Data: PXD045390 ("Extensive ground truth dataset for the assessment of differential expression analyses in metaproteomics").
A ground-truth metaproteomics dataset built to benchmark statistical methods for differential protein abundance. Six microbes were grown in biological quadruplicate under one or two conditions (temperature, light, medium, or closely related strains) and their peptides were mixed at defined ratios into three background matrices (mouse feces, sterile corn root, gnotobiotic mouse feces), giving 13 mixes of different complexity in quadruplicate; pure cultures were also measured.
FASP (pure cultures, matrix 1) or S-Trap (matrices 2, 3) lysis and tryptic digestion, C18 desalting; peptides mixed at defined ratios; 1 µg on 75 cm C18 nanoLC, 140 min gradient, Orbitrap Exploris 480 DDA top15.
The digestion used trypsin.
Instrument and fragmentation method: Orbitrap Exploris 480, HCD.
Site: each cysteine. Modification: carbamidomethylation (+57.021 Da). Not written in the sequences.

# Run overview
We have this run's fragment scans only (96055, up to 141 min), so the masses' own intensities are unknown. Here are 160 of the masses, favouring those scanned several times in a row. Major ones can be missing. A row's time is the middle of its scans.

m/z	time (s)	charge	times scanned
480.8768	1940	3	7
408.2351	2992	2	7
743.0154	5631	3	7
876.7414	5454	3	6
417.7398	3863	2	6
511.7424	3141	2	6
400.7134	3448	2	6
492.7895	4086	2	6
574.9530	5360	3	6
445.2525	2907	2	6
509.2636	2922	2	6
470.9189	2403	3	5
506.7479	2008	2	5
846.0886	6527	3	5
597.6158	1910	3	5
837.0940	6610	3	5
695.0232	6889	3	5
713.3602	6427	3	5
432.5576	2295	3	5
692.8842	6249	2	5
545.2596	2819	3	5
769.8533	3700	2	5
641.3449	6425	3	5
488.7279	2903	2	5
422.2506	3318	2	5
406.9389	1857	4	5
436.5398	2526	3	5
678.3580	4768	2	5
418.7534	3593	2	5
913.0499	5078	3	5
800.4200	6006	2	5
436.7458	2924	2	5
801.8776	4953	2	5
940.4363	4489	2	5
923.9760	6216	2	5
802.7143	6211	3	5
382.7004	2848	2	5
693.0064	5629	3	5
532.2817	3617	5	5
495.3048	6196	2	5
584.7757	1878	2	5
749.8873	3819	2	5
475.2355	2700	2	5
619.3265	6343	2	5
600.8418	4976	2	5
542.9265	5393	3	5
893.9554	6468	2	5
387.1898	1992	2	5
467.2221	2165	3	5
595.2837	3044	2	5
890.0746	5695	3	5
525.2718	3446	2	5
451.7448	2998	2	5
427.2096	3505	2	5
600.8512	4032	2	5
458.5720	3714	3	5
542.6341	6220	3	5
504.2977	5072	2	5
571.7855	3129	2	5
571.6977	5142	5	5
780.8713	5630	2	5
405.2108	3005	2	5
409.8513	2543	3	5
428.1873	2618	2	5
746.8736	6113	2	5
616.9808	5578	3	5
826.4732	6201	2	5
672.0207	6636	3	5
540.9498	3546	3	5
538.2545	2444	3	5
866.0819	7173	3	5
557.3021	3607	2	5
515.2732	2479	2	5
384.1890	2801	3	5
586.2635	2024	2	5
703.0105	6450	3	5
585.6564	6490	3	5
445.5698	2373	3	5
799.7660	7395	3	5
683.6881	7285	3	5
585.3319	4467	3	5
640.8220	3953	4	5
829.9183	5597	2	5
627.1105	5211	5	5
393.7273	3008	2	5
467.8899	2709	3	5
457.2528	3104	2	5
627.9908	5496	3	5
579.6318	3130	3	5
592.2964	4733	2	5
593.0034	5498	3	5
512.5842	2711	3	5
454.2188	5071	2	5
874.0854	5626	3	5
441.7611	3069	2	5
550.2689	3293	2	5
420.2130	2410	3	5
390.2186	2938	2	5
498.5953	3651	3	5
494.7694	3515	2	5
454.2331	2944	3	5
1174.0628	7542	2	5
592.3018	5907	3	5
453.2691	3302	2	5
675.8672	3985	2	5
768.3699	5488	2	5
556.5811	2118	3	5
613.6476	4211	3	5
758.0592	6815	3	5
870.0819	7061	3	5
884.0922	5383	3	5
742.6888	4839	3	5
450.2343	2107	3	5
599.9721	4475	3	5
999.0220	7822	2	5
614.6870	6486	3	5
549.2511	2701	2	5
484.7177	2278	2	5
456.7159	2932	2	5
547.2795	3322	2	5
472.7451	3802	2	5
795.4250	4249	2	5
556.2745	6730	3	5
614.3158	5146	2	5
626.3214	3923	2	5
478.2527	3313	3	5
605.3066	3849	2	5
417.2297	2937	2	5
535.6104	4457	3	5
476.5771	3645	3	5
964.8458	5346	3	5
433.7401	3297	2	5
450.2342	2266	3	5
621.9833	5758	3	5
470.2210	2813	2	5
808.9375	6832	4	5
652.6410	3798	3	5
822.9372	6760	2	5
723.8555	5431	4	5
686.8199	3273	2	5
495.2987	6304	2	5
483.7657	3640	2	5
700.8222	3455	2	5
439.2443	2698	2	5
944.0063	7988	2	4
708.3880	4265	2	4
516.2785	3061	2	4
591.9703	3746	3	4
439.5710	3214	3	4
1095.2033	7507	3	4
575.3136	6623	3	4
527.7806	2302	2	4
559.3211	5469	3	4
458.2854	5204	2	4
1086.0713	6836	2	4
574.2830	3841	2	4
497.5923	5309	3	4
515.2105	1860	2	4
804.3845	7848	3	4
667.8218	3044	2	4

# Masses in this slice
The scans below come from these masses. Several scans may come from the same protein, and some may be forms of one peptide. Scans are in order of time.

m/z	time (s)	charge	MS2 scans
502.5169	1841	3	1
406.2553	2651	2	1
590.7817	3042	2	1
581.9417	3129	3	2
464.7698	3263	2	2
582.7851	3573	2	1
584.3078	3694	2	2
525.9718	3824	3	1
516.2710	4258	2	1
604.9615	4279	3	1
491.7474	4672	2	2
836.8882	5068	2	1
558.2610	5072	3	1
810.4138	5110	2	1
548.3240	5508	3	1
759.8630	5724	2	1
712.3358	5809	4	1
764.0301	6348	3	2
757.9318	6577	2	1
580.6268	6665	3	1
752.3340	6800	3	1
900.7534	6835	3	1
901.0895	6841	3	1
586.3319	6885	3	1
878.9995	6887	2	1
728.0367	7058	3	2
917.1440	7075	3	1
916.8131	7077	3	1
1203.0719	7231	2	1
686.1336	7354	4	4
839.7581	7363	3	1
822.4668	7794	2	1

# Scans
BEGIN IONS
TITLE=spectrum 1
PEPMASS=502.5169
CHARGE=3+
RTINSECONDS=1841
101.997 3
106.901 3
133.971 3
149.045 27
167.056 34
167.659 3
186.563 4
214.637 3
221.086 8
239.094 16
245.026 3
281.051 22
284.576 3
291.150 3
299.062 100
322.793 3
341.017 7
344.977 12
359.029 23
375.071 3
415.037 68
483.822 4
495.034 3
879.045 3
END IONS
Hits: no peptide assigned

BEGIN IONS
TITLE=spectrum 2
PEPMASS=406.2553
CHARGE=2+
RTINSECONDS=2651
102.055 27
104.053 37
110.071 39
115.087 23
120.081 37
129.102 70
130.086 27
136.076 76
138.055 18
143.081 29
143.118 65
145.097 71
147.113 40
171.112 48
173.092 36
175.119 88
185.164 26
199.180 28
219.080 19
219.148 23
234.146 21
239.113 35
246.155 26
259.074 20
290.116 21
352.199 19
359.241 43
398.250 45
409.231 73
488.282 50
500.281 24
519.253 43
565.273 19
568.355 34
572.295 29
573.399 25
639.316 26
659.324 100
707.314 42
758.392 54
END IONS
Hits:
#1 THLLISK (0.30)
Annotation: 110.07 = imm. H, 129.10 = y1-H2O+, 130.09 = y1-NH3+, 147.11 = y1+, 234.15 = y2+, 239.11 = b2+, 352.20 = b3+, 573.40 = y5+

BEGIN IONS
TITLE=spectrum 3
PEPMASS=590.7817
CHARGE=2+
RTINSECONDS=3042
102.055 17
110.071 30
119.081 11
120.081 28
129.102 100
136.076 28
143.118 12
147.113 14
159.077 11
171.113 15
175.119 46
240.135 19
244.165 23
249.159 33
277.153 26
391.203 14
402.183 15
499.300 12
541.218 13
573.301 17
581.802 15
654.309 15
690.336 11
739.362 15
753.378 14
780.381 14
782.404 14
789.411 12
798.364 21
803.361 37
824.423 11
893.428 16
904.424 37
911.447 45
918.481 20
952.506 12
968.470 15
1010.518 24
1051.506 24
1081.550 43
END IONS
Hits:
#1 LYTPADEPM(+15.99)K (0.90)
Annotation: 102.06 = imm. E, 129.10 = y1-H2O+, 136.08 = imm. Y, 147.11 = y1+, 249.16 = a2+, 277.15 = b2+, 391.20 = y3+, 402.18 = y7++, 739.36 = y7-CH4SO+, 803.36 = y7+, 904.42 = y8+

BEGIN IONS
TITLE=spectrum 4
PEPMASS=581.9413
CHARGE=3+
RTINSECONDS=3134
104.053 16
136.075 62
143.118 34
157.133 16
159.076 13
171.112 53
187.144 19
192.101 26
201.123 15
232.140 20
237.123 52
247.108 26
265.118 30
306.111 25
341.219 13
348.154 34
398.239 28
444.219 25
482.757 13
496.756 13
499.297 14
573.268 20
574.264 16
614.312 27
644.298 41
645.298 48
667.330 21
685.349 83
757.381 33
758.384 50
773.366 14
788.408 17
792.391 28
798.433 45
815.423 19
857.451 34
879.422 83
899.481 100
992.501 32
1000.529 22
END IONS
Hits: no peptide assigned
Seems to contain ions of: YTTLATDGPPK (2+, m/z 582.30): 265.12 = b2+, 341.22 = y3+, 398.24 = y4+, 614.31 = y6+, 685.35 = y7+, 798.43 = y8+, 899.48 = y9+, 1000.53 = y10+

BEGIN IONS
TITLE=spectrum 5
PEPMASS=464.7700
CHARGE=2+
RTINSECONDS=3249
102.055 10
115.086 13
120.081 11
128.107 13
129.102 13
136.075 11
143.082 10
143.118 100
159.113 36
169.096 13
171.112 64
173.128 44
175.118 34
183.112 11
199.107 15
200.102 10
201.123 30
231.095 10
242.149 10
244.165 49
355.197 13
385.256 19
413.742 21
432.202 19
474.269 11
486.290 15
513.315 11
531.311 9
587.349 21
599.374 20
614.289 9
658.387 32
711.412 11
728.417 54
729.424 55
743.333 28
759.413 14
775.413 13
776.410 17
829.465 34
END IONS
Hits:
#1 VTEIIEPK (0.65)
#2 VTELIEPK (0.35)
The I/L forms fit the peaks equally well.
Annotation (first sequence): 102.06 = imm. E, 129.10 = y1-H2O+, 173.13 = a2+, 183.11 = b2-H2O+, 201.12 = b2+, 244.17 = y2+, 355.20 = y3-H2O+, 486.29 = y4+, 599.37 = y5+, 728.42 = y6+, 829.47 = y7+
Likely also present: TPAALEAVR (2+, m/z 464.27): 175.12 = y1+, 199.11 = b2+, 474.27 = y4+, 587.35 = y5+, 658.39 = y6+, 729.42 = y7+

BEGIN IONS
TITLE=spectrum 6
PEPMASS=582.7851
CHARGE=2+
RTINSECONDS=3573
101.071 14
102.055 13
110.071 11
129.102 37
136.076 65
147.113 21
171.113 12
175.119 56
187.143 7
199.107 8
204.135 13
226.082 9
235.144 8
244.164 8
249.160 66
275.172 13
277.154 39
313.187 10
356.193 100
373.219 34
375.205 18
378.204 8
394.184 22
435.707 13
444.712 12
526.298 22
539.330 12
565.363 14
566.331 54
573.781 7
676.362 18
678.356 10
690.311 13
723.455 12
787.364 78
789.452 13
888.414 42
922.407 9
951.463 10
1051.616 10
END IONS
Against scan 3, this peptide measures about 15.99 Da lighter. The peaks in common include that scan's b2+ and y1+. Moved by the same mass, divided by the ion's charge: scan 3's y3+ to 375.21, y7+ to 787.36, y7++ to 394.18, y8+ to 888.41.
Hits:
#1 LYTPADEPMK (0.99)
Annotation: 102.06 = imm. E, 129.10 = y1-H2O+, 136.08 = imm. Y, 147.11 = y1+, 171.11 = int TP-CO, 199.11 = int TP, 249.16 = a2+, 277.15 = b2+, 375.21 = y3+, 378.20 = b3+, 394.18 = y7++, 435.71 = y8-H2O++, 444.71 = y8++, 573.78 = p-H2O++, 690.31 = y6+, 787.36 = y7+, 888.41 = y8+

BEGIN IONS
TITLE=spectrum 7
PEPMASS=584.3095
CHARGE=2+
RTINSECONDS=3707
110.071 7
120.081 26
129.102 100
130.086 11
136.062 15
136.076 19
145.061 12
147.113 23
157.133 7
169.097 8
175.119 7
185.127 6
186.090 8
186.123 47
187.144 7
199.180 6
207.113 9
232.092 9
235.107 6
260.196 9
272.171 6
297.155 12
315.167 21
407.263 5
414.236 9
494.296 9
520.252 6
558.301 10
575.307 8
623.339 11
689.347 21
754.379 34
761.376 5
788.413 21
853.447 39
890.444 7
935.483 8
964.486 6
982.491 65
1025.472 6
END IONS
Hits:
#1 GKEVMESFLK (0.90)
#2 GKEVMESFIK (0.10)
The I/L forms fit the peaks equally well.
Annotation (first sequence): 120.08 = imm. F, 129.10 = y1-H2O+, 130.09 = y1-NH3+, 147.11 = y1+, 169.10 = b2-NH3+, 186.12 = b2+, 207.11 = int SF-CO, 235.11 = int SF, 260.20 = y2+, 297.16 = b3-H2O+, 315.17 = b3+, 407.26 = y3+, 414.24 = b4+, 494.30 = y4+, 575.31 = p-H2O++, 623.34 = y5+, 754.38 = y6+, 853.45 = y7+, 964.49 = y8-H2O+, 982.49 = y8+

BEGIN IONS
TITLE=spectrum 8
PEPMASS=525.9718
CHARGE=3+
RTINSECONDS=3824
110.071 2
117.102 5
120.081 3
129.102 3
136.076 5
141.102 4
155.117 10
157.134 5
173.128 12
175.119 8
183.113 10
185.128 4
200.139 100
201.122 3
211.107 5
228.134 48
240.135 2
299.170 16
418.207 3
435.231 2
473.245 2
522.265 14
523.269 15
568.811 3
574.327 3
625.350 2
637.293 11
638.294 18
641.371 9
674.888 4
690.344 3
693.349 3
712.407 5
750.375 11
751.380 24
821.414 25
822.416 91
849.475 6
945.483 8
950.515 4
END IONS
Hits:
#1 VQVLSVTHAPQVAAR (0.99)
Annotation: 110.07 = imm. H, 175.12 = y1+, 200.14 = a2+, 211.11 = b2-NH3+, 228.13 = b2+, 568.81 = y11++, 625.35 = y12++, 641.37 = y6+, 674.89 = y13++, 712.41 = y7+, 849.48 = y8+, 950.52 = y9+
Likely also present: NIAIDSPYR (2+, m/z 524.77): 299.17 = b3+, 435.23 = y3+, 522.27 = y4+, 637.29 = y5+, 750.38 = y6+, 821.41 = y7+

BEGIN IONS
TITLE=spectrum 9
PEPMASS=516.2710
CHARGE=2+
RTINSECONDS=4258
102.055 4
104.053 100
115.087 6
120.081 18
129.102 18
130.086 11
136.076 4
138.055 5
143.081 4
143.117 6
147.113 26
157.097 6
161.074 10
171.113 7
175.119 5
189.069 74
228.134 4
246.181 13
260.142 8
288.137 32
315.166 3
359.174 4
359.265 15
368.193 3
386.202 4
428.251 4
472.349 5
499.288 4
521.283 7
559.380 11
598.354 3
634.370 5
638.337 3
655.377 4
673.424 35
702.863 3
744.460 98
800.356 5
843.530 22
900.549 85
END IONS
Hits: no reliable match
Seems to contain ions of: MGVANSILVK (2+, m/z 516.30): 147.11 = y1+, 189.07 = b2+, 246.18 = y2+, 288.14 = b3+, 359.17 = b4+, 359.27 = y3+, 472.35 = y4+, 559.38 = y5+, 673.42 = y6+, 744.46 = y7+, 843.53 = y8+, 900.55 = y9+

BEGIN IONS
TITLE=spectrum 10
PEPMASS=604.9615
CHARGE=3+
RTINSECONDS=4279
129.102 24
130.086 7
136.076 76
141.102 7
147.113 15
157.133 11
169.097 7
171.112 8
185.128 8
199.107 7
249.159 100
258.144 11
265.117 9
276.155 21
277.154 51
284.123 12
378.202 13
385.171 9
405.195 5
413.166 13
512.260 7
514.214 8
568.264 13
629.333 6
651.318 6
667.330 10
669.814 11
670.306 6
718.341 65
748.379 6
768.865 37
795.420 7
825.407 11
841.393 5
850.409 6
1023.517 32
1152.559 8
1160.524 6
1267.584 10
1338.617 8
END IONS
Against scan 6, this peptide measures about 648.31 Da heavier. Recurring here: scan 6's b2+, b3+ and y1+. Moved by the same mass, divided by the ion's charge: that scan's y3+ to 1023.52 (y8+ here), y6+ to 1338.62 (y11+ here), y7++ to 718.34 (y12++ here), y8++ to 768.87 (y13++ here).
Hits:
#1 LYTPADEPMKVYEEK (0.99)
Annotation: 129.10 = y1-H2O+, 130.09 = y1-NH3+, 136.08 = imm. Y, 141.10 = int PA-CO, 147.11 = y1+, 169.10 = int PA, 171.11 = int TP-CO, 199.11 = int TP, 249.16 = a2+, 258.14 = y2-H2O+, 265.12 = int YT, 276.16 = y2+, 277.15 = b2+, 284.12 = int PAD, 378.20 = b3+, 385.17 = int TPAD, 405.20 = y3+, 413.17 = int PADE, 512.26 = y8++, 568.26 = y4+, 667.33 = y5+, 669.81 = y11++, 718.34 = y12++, 768.87 = y13++, 795.42 = y6+, 841.39 = y14-H2O++, 1023.52 = y8+, 1152.56 = y9+, 1267.58 = y10+, 1338.62 = y11+

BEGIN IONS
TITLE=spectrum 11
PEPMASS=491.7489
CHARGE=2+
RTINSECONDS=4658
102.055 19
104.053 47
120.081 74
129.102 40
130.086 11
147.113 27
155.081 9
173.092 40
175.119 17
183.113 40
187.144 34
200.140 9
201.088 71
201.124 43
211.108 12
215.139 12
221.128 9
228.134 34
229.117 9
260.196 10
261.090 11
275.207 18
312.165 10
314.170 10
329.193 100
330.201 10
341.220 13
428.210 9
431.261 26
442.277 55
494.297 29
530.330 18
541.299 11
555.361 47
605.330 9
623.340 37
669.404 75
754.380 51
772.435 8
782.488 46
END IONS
Against scan 7, the neutral mass is about 185.12 Da lighter. Recurring here: scan 7's y1+, y2+, y4+, y5+ and y6+. Moved by the same mass: that scan's b4+ to 229.12 (b2+ here).
Hits:
#1 EVMESFLK (0.90)
#2 EVMESFIK (0.10)
The I/L forms fit the peaks equally well.
Annotation (first sequence): 102.06 = a1+, 104.05 = imm. M, 120.08 = imm. F, 129.10 = y1-H2O+, 130.09 = y1-NH3+, 147.11 = y1+, 201.12 = a2+, 211.11 = b2-H2O+, 229.12 = b2+, 260.20 = y2+, 494.30 = y4+, 605.33 = y5-H2O+, 623.34 = y5+, 754.38 = y6+
Likely also present: AELNLIPGR (2+, m/z 491.79): 175.12 = y1+, 201.09 = b2+, 314.17 = b3+, 329.19 = y3+, 442.28 = y4+, 541.30 = b5+, 555.36 = y5+, 669.40 = y6+, 782.49 = y7+

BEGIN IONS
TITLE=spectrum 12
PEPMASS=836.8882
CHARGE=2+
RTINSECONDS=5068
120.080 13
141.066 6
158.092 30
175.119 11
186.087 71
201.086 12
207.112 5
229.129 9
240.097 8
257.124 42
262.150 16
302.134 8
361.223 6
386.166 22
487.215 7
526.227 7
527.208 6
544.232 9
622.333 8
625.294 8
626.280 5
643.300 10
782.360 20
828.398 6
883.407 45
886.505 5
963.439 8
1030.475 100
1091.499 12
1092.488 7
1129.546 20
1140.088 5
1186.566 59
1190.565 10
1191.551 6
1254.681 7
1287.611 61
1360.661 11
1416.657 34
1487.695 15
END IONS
Hits:
#1 NAAETGVFTCNFVSR (0.99)
Annotation: 120.08 = imm. F, 158.09 = a2+, 175.12 = y1+, 186.09 = b2+, 201.09 = int AE, 229.13 = a3+, 240.10 = b3-NH3+, 257.12 = b3+, 262.15 = y2+, 302.13 = int AET, 361.22 = y3+, 386.17 = b4+, 487.22 = b5+, 526.23 = b6-H2O+, 527.21 = b6-NH3+, 544.23 = b6+, 622.33 = y5+, 625.29 = b7-H2O+, 626.28 = b7-NH3+, 643.30 = b7+, 782.36 = y6+, 883.41 = y7+, 1030.48 = y8+, 1129.55 = y9+, 1186.57 = y10+, 1287.61 = y11+, 1416.66 = y12+, 1487.70 = y13+

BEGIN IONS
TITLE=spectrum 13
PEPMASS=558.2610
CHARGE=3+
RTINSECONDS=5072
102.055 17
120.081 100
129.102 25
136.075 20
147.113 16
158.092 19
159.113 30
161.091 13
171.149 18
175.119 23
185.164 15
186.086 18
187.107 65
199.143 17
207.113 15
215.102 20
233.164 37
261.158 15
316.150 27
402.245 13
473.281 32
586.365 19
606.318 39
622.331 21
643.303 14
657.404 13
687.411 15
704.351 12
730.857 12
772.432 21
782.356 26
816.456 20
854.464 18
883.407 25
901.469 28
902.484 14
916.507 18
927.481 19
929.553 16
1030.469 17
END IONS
The same neutral mass as scan 12, in a different charge state and at about the same time. Shared peaks include scan 12's b2+, b7+, y1+, y5+, y6+, y7+ and y8+.
Hits:
#1 NAAETGVFTCNFVSR (0.90)
Annotation: 102.06 = imm. E, 120.08 = imm. F, 158.09 = a2+, 175.12 = y1+, 186.09 = b2+, 622.33 = y5+, 643.30 = b7+, 782.36 = y6+, 883.41 = y7+, 1030.47 = y8+

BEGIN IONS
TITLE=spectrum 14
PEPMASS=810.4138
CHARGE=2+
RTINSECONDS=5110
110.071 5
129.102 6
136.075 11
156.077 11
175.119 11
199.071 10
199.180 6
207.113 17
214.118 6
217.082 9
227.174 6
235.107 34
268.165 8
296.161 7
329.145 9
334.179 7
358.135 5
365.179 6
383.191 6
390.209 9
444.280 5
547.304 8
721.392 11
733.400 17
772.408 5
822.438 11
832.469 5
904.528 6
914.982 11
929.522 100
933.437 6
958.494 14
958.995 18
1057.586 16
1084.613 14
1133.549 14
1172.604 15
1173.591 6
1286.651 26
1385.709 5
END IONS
Hits:
#1 AYVNDQPVSVQLMR (0.99)
Annotation: 136.08 = imm. Y, 175.12 = y1+, 207.11 = a2+, 214.12 = int VN, 235.11 = b2+, 329.15 = int VND, 334.18 = b3+, 358.14 = int NDQ, 547.30 = y4+, 733.40 = y6+, 832.47 = y7+, 929.52 = y8+, 1057.59 = y9+, 1172.60 = y10+, 1286.65 = y11+, 1385.71 = y12+

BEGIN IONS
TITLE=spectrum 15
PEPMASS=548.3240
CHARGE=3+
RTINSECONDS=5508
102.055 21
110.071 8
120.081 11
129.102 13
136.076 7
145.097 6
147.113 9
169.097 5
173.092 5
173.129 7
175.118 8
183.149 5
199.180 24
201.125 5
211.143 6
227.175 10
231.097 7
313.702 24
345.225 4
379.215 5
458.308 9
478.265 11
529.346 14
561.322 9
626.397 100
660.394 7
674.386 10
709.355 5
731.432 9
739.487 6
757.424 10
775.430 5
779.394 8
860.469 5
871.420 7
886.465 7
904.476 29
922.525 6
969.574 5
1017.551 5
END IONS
Hits:
#1 KYSVPVTELPALAVR (0.99)
Annotation: 102.06 = imm. E, 136.08 = imm. Y, 169.10 = int PA, 173.13 = int VT-CO, 175.12 = y1+, 183.15 = int LP-CO, 201.13 = int VT, 211.14 = int LP, 231.10 = int TE, 313.70 = y6++, 345.23 = y3+, 379.22 = b7-H2O++, 458.31 = y4+, 478.27 = b4+, 529.35 = y5+, 626.40 = y6+, 674.39 = b6+, 739.49 = y7+, 757.42 = b7-H2O+, 775.43 = b7+, 886.47 = b8-H2O+, 904.48 = b8+, 969.57 = y9+, 1017.55 = b9+
Likely also present: ILPMNSGAEAVETAIK (3+, m/z 548.63): 147.11 = y1+, 227.18 = b2+, 561.32 = y5+, 660.39 = y6+, 731.43 = y7+, 860.47 = y8+

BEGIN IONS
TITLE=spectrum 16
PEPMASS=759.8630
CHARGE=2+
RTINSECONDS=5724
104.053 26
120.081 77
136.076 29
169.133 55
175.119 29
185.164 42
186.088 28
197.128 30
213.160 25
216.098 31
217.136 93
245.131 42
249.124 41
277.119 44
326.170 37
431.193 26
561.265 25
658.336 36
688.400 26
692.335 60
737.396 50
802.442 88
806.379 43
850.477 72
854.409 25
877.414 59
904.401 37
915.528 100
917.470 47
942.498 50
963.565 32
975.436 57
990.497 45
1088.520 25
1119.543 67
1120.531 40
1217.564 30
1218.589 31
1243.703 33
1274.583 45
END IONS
Hits:
#1 MIADLADLDAGEER (0.90)
Annotation: 104.05 = imm. M, 175.12 = y1+, 217.14 = a2+, 245.13 = b2+, 431.19 = b4+, 561.27 = y5+, 904.40 = y8+, 975.44 = y9+, 1088.52 = y10+, 1274.58 = y12+

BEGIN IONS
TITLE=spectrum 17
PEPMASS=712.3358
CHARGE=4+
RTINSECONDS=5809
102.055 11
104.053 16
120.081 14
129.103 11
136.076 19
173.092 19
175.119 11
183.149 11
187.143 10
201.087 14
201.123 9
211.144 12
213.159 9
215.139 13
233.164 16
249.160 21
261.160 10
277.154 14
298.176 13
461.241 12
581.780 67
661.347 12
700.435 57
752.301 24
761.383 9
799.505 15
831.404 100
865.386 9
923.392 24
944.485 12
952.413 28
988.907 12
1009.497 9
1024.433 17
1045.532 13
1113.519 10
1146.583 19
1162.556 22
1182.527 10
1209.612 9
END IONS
Hits:
#1 AEN(+0.98)GGKDICALYAHNDDMAVGAIQAIK (0.45)
#2 AENGGKDICALYAHN(+0.98)DDMAVGAIQAIK (0.10)
The site of the modification is ambiguous.
Annotation (first sequence): 102.06 = imm. E, 104.05 = imm. M, 129.10 = y1-H2O+, 136.08 = imm. Y, 173.09 = a2+, 201.09 = b2+, 700.44 = y7+, 799.51 = y8+, 923.39 = b17++, 988.91 = b18++, 1024.43 = b19++

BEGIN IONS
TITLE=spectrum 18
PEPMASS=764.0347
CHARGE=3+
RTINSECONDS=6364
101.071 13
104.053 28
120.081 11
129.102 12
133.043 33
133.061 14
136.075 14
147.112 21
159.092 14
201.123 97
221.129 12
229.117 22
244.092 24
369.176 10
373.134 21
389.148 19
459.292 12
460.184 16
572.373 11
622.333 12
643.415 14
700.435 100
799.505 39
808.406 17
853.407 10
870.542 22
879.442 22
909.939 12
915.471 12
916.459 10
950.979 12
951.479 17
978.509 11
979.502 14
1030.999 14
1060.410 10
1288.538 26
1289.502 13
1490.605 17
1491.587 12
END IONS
Hits:
#1 DICALYAHNDDMAVGAIQAIK via the M+1 peak (0.95)
Annotation: 101.07 = imm. Q, 104.05 = imm. M, 129.10 = y1-H2O+, 133.04 = imm. C(cam), 136.08 = imm. Y, 147.11 = y1+, 201.12 = a2+, 229.12 = b2+, 389.15 = b3+, 459.29 = y4+, 460.18 = b4+, 572.37 = y5+, 643.42 = y6+, 700.44 = y7+, 799.51 = y8+, 870.54 = y9+, 915.47 = y17++, 950.98 = y18++, 951.48 = y18++ iso1, 1031.00 = y19++, 1288.54 = b11+, 1490.61 = b13+

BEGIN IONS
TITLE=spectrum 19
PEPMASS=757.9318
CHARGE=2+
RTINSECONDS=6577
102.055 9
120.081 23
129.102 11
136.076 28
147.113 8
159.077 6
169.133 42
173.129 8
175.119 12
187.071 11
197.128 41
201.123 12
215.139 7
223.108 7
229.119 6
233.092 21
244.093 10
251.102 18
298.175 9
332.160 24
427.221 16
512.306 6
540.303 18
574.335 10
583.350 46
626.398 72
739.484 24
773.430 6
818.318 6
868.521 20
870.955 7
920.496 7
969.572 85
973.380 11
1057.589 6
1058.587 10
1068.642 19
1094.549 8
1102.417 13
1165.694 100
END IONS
Compared with scan 15, the neutral mass is about 128.10 Da lighter. The peaks in common include scan 15's y1+, y6+, y7+ and y9+.
Hits:
#1 YSVPVTELPALAVR (0.99)
Annotation: 102.06 = imm. E, 136.08 = imm. Y, 169.13 = int VP-CO, 173.13 = int VT-CO, 175.12 = y1+, 197.13 = int VP, 201.12 = int VT, 223.11 = a2+, 233.09 = b2-H2O+, 251.10 = b2+, 298.18 = int PVT, 332.16 = b3-H2O+, 427.22 = int PVTE, 540.30 = int PVTEL, 583.35 = y11++, 626.40 = y6+, 739.48 = y7+, 868.52 = y8+, 969.57 = y9+, 1068.64 = y10+, 1165.69 = y11+

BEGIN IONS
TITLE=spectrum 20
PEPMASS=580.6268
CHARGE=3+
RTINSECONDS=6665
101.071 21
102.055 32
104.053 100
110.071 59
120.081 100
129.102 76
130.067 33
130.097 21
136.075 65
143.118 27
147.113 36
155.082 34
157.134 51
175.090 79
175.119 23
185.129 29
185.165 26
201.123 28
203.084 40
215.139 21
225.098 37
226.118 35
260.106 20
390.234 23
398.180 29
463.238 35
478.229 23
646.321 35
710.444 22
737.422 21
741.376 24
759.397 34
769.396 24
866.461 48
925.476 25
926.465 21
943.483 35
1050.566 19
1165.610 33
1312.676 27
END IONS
Hits:
#1 MAGPAFDALEAYLKDK (0.99)
Annotation: 102.06 = imm. E, 104.05 = imm. M, 120.08 = imm. F, 129.10 = y1-H2O+, 136.08 = imm. Y, 147.11 = y1+, 155.08 = int GP, 157.13 = int AL-CO, 175.09 = a2+, 185.13 = int AL, 203.08 = b2+, 226.12 = int AGP, 260.11 = b3+, 390.23 = y3+, 737.42 = y6+, 769.40 = y14++, 866.46 = y7+, 1165.61 = y10+, 1312.68 = y11+

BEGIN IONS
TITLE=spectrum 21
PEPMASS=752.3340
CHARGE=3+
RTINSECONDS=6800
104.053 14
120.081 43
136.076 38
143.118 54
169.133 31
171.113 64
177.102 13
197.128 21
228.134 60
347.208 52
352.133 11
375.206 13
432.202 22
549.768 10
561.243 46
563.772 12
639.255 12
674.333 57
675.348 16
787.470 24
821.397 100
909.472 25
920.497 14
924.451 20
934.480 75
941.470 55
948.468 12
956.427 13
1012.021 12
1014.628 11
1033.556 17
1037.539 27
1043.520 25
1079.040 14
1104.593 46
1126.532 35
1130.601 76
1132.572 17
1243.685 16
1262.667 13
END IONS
Hits:
#1 MGYMDYSEGSDVFEMIRPK (0.60)
Annotation: 104.05 = imm. M, 120.08 = imm. F, 136.08 = imm. Y, 352.13 = b3+, 920.50 = y7+
Likely also present: VAGFPQEHM(+15.99)LPVLFIECPR (3+, m/z 752.71): 171.11 = b2+, 228.13 = b3+, 432.20 = y3+, 561.24 = y4+, 674.33 = y5+, 821.40 = y6+, 934.48 = y7+, 1033.56 = y8+, 1126.53 = b10+, 1130.60 = y9+, 1243.69 = y10+

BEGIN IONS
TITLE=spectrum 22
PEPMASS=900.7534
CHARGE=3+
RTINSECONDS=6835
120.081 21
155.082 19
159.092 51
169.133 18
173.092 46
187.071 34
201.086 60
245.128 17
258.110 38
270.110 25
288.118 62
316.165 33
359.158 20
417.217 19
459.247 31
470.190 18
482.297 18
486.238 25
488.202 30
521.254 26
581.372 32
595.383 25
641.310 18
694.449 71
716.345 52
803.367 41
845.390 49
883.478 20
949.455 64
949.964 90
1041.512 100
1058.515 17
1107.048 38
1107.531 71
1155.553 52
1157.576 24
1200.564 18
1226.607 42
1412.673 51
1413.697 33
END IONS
Hits:
#1 AEGETPFAPGMTVWANPVEGAEHRF (0.99)
Annotation: 120.08 = imm. F, 155.08 = int PG, 159.09 = imm. W, 173.09 = a2+, 187.07 = int EG, 201.09 = b2+, 245.13 = int PF, 258.11 = b3+, 270.11 = int GET-H2O, 288.12 = int GET, 316.17 = int PFA, 417.22 = int TPFA, 459.25 = y3+, 470.19 = b5-H2O+, 486.24 = int PGMTV, 488.20 = b5+, 521.25 = y9++, 641.31 = y5-H2O+, 716.35 = y6+, 803.37 = b8+, 845.39 = y7+, 949.46 = y17++, 949.96 = y17++ iso1, 1041.51 = y9+, 1058.52 = y19++, 1107.05 = y20++, 1155.55 = y10+, 1157.58 = y21++, 1226.61 = y11+, 1412.67 = y12+

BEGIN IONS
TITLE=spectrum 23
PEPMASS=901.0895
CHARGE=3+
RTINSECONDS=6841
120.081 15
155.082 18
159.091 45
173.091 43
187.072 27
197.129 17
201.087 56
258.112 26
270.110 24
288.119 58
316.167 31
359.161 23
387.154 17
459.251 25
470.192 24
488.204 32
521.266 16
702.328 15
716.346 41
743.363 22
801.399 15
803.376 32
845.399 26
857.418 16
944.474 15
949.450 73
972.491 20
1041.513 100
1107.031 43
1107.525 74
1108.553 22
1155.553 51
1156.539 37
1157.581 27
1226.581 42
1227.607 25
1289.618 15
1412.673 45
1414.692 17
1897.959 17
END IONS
Hits:
#1 AEGETPFAPGMTVWANPVEGAEHRF via the M+1 peak (0.99)
Annotation: 120.08 = imm. F, 155.08 = int PG, 159.09 = imm. W, 173.09 = a2+, 187.07 = int EG, 197.13 = int PV, 201.09 = b2+, 258.11 = b3+, 270.11 = int GET-H2O, 288.12 = int GET, 316.17 = int PFA, 387.15 = b4+, 459.25 = y3+, 470.19 = b5-H2O+, 488.20 = b5+, 521.27 = y9++, 716.35 = y6+, 845.40 = y7+, 944.47 = y8+, 949.45 = y17++, 1041.51 = y9+, 1107.03 = y20++, 1107.53 = y20++ iso1, 1155.55 = y10+, 1226.58 = y11+, 1412.67 = y12+

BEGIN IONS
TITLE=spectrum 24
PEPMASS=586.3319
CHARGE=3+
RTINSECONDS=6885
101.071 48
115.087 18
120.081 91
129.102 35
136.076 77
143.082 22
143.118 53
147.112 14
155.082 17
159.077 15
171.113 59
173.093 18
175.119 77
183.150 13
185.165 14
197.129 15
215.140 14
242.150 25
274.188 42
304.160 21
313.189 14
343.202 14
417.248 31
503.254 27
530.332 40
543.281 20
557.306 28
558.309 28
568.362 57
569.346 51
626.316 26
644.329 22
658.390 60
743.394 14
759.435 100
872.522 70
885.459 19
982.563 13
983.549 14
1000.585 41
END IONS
Hits:
#1 VAATAETLQLTQLLER (0.99)
Annotation: 101.07 = imm. Q, 115.09 = int AA-CO, 143.08 = int AA, 143.12 = a2+, 155.08 = int AT-H2O, 171.11 = b2+, 173.09 = int AT, 175.12 = y1+, 197.13 = int TL-H2O, 215.14 = int TL, 242.15 = b3+, 304.16 = y2+, 343.20 = b4+, 417.25 = y3+, 530.33 = y4+, 543.28 = b6+, 626.32 = b7-H2O+, 644.33 = b7+, 658.39 = y5+, 759.44 = y6+, 872.52 = y7+, 885.46 = b9+, 982.56 = y8-H2O+, 983.55 = y8-NH3+, 1000.59 = y8+

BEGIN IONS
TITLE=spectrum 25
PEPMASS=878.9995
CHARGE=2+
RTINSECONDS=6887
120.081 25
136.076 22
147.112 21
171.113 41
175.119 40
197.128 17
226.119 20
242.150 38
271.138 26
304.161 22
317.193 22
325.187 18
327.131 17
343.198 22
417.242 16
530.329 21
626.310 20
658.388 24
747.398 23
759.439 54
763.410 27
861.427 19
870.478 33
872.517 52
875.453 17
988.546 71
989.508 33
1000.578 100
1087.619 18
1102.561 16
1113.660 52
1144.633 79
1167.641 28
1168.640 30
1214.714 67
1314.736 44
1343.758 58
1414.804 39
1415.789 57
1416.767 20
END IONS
Same neutral mass as scan 24, in a different charge state and at about the same time. The peaks in common include scan 24's y1+, y2+, y3+, y4+, y5+, y6+, y7+ and y8+.
Hits:
#1 VAATAETLQLTQLLER (0.90)
Annotation: 171.11 = b2+, 175.12 = y1+, 242.15 = b3+, 304.16 = y2+, 325.19 = b4-H2O+, 343.20 = b4+, 417.24 = y3+, 530.33 = y4+, 626.31 = b7-H2O+, 658.39 = y5+, 759.44 = y6+, 870.48 = p-NH3++, 872.52 = y7+, 1000.58 = y8+, 1113.66 = y9+, 1214.71 = y10+, 1343.76 = y11+, 1414.80 = y12+

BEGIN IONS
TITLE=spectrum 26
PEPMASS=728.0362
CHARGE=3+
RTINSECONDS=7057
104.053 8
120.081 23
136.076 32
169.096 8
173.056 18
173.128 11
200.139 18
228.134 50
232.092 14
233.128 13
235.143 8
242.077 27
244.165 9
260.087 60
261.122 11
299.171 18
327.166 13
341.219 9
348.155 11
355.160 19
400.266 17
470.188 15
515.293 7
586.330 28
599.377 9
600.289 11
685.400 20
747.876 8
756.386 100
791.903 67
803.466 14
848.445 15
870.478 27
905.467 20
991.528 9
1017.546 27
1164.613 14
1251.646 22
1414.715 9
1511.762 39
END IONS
Hits:
#1 DGSINLAPYSFFNAVADRPK (0.99)
Annotation: 120.08 = imm. F, 136.08 = imm. Y, 169.10 = int AP, 173.06 = b2+, 200.14 = int IN-CO, 228.13 = int IN, 232.09 = a3+, 233.13 = int PY-CO, 242.08 = b3-H2O+, 244.17 = y2+, 260.09 = b3+, 261.12 = int PY, 299.17 = int NLA, 341.22 = int INL, 348.16 = int PYS, 355.16 = b4-H2O+, 400.27 = y3+, 470.19 = b5-NH3+, 515.29 = y4+, 586.33 = y5+, 685.40 = y6+, 747.88 = y13-NH3++, 756.39 = y13++, 791.90 = y14++, 848.45 = y15++, 870.48 = y8+, 905.47 = y16++, 1017.55 = y9+, 1164.61 = y10+, 1251.65 = y11+, 1414.72 = y12+, 1511.76 = y13+

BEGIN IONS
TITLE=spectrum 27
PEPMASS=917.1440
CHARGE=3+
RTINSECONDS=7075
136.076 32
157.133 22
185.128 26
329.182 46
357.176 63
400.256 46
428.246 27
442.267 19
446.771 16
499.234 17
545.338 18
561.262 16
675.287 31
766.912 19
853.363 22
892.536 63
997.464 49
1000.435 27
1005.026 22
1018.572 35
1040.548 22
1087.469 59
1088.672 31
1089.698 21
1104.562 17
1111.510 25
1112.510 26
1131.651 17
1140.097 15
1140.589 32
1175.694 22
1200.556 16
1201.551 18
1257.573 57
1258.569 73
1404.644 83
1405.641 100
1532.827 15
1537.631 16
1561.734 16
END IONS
Hits:
#1 IAGDIAEASEFLN(+0.98)GNASPVPHIASLVR (0.70)
#2 IAGDIAEASEFLNGN(+0.98)ASPVPHIASLVR (0.15)
The site of the modification is ambiguous.
Annotation (first sequence): 157.13 = a2+, 185.13 = b2+, 329.18 = a4+, 357.18 = b4+, 446.77 = y8++, 545.34 = y5+, 766.91 = y15++, 892.54 = y8+, 1005.03 = y19++, 1040.55 = y20++, 1088.67 = y10+, 1140.59 = y22++, 1175.69 = y11+, 1532.83 = y15+

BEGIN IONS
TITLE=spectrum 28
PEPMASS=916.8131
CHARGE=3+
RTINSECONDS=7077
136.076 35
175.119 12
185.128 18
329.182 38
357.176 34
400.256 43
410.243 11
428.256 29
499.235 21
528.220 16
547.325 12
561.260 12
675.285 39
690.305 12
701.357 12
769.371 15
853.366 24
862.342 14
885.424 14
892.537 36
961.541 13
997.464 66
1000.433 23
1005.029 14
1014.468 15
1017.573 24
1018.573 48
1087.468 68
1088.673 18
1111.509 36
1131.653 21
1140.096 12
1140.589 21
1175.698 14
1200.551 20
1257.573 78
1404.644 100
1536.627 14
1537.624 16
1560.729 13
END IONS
Hits:
#1 IAGDIAEASEFLNGNASPVPHIASLVR (0.90)
Annotation: 175.12 = y1+, 185.13 = b2+, 357.18 = b4+, 892.54 = y8+, 1088.67 = y10+, 1140.10 = y22++, 1140.59 = y22++ iso1, 1175.70 = y11+
Likely also present: TGLGVFGLSFYENNADK (2+, m/z 916.45): 329.18 = b4+, 561.26 = y5+, 690.31 = y6+, 853.37 = y7+, 1000.43 = y8+, 1087.47 = y9+, 1200.55 = y10+, 1257.57 = y11+, 1404.64 = y12+, 1560.73 = y14+

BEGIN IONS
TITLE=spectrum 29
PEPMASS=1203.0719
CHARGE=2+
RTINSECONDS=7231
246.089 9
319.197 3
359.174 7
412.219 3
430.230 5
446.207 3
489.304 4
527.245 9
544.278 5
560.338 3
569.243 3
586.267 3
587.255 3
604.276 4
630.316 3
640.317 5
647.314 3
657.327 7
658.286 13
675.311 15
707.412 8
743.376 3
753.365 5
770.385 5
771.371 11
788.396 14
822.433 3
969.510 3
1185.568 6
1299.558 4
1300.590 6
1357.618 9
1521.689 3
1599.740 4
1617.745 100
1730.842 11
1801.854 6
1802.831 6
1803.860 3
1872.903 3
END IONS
Hits:
#1 MNLSSAALPYGDSEFDFAGLTAK (0.99)
Annotation: 246.09 = b2+, 319.20 = y3+, 359.17 = b3+, 446.21 = b4+, 489.30 = y5+, 560.34 = y6+, 586.27 = b6-H2O+, 587.26 = b6-NH3+, 604.28 = b6+, 647.31 = a7+, 658.29 = b7-NH3+, 675.31 = b7+, 707.41 = y7+, 770.39 = b8-H2O+, 771.37 = b8-NH3+, 788.40 = b8+, 822.43 = y8+, 969.51 = y9+, 1185.57 = y11+, 1300.59 = y12+, 1357.62 = y13+, 1599.74 = y15-H2O+, 1617.75 = y15+, 1730.84 = y16+, 1801.85 = y17+, 1872.90 = y18+

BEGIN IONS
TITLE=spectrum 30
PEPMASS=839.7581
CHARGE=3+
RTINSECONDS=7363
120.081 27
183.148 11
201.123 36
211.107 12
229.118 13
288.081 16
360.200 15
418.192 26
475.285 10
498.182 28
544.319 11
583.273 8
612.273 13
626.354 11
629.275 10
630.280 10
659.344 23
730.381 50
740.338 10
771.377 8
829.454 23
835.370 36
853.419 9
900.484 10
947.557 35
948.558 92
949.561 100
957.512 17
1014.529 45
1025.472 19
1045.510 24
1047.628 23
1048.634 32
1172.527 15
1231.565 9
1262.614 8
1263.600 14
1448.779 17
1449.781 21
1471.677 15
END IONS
Hits:
#1 GSAPTLVFDEIDTGVGGAVADAIGQR via the M+1 peak (0.90)
Annotation: 120.08 = imm. F, 360.20 = y3+, 544.32 = y5+, 626.35 = b7+, 659.34 = y6+, 730.38 = y7+, 829.45 = y8+, 900.48 = y9+, 957.51 = y10+, 1014.53 = y11+

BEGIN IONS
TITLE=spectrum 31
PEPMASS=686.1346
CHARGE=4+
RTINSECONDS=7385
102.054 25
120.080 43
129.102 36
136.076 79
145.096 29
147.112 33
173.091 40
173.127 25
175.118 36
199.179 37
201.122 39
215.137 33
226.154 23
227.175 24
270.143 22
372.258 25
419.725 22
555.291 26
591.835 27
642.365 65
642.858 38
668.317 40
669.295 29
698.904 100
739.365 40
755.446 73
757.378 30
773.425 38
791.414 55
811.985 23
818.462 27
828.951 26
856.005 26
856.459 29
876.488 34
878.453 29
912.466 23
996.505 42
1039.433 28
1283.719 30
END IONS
Hits: unassigned

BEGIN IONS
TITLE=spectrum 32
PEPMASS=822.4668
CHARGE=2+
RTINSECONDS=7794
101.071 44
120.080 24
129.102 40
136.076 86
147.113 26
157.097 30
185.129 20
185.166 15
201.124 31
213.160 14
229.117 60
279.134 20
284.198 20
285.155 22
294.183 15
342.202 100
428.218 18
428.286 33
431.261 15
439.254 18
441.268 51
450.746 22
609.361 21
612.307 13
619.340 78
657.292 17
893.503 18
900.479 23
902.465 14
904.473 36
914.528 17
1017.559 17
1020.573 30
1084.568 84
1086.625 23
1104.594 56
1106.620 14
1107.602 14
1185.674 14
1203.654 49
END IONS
Hits:
#1 DILVVSIDAVPDIFK (0.99)
Annotation: 120.08 = imm. F, 129.10 = y1-H2O+, 147.11 = y1+, 185.17 = int LV-CO, 201.12 = a2+, 213.16 = int LV, 229.12 = b2+, 294.18 = y2+, 342.20 = b3+, 441.27 = b4+, 609.36 = b6-H2O+, 619.34 = y5+, 904.47 = y8+, 1017.56 = y9+, 1104.59 = y10+, 1203.65 = y11+

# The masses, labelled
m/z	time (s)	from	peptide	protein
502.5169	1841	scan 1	unknown	-
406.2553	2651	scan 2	THLLISK (only a guess)	recN, if the peptide is right
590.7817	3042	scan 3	LYTPADEPM(+15.99)K	Periplasmic-binding protein component of ABC transporter (Q1MGQ3)
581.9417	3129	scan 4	unknown	-
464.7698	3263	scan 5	VTEIIEPK (I or L uncertain)	Flavin reductase like domain-containing protein (Q1MGB0)
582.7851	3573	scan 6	LYTPADEPMK	Periplasmic-binding protein component of ABC transporter (Q1MGQ3)
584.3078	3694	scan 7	GKEVMESFLK	Periplasmic-binding protein component of ABC transporter (Q1MGQ3)
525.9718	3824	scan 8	VQVLSVTHAPQVAAR	recN
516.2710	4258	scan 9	unknown	-
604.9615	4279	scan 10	LYTPADEPMKVYEEK	Periplasmic-binding protein component of ABC transporter (Q1MGQ3)
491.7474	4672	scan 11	EVMESFLK	Periplasmic-binding protein component of ABC transporter (Q1MGQ3)
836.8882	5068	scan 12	NAAETGVFTCNFVSR	Flavin reductase like domain-containing protein (Q1MGB0)
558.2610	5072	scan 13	NAAETGVFTCNFVSR	Flavin reductase like domain-containing protein (Q1MGB0)
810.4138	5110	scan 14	AYVNDQPVSVQLMR	recN
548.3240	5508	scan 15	KYSVPVTELPALAVR	recN
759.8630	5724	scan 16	MIADLADLDAGEER	recN
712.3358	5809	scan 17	AEN(+0.98)GGKDICALYAHNDDMAVGAIQAIK (only a guess)	Periplasmic-binding protein component of ABC transporter (Q1MGQ3), if the peptide is right
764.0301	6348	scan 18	DICALYAHNDDMAVGAIQAIK via the M+1 peak	Periplasmic-binding protein component of ABC transporter (Q1MGQ3)
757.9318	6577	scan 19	YSVPVTELPALAVR	recN
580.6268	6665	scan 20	MAGPAFDALEAYLKDK	Periplasmic-binding protein component of ABC transporter (Q1MGQ3)
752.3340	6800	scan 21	MGYMDYSEGSDVFEMIRPK (uncertain)	Flavin reductase like domain-containing protein (Q1MGB0), if the peptide is right
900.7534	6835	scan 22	AEGETPFAPGMTVWANPVEGAEHRF	ATP-binding component of ABC transporter (Q1M7P7)
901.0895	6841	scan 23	AEGETPFAPGMTVWANPVEGAEHRF via the M+1 peak	ATP-binding component of ABC transporter (Q1M7P7)
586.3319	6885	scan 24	VAATAETLQLTQLLER	ATP-binding component of ABC transporter (Q1M7P7)
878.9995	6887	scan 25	VAATAETLQLTQLLER	ATP-binding component of ABC transporter (Q1M7P7)
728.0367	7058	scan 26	DGSINLAPYSFFNAVADRPK	Flavin reductase like domain-containing protein (Q1MGB0)
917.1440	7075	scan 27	IAGDIAEASEFLN(+0.98)GNASPVPHIASLVR (site uncertain)	recN
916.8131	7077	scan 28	IAGDIAEASEFLNGNASPVPHIASLVR	recN
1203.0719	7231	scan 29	MNLSSAALPYGDSEFDFAGLTAK	Flavin reductase like domain-containing protein (Q1MGB0)
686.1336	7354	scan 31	unknown	-
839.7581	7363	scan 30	GSAPTLVFDEIDTGVGGAVADAIGQR via the M+1 peak	recN
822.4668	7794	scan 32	DILVVSIDAVPDIFK	Periplasmic-binding protein component of ABC transporter (Q1MGQ3)

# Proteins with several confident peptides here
- Scans 3, 6, 7, 10, 11, 18, 20 and 32: 7 peptides of Periplasmic-binding protein component of ABC transporter (RL2376, Q1MGQ3, Rhizobium johnstonii). These scans cover residues 197-206, 213-233, 242-256, 273-288 and 301-315 of its 320 residues. Scan 17 may belong here too.
- Scans 5, 12, 13, 26 and 29: 4 peptides of Flavin reductase like domain-containing protein (RL2525, Q1MGB0, Rhizobium johnstonii). These scans cover residues 35-54, 69-83, 89-111 and 132-139 of its 203 residues. Scan 21 may belong here too.
- Scans 8, 14, 15, 16, 19, 27, 28 and 30: 7 peptides of DNA repair protein RecN (recN, Q1ME45, Rhizobium johnstonii). These scans cover residues 105-118, 223-249, 313-341, 450-475 and 483-497 of its 557 residues. Scan 2 may belong here too.
- Scans 22, 23, 24 and 25: 2 peptides of ATP-binding component of ABC transporter (pRL100256, Q1M7P7, Rhizobium johnstonii). These scans cover residues 114-129 and 301-325 of its 325 residues.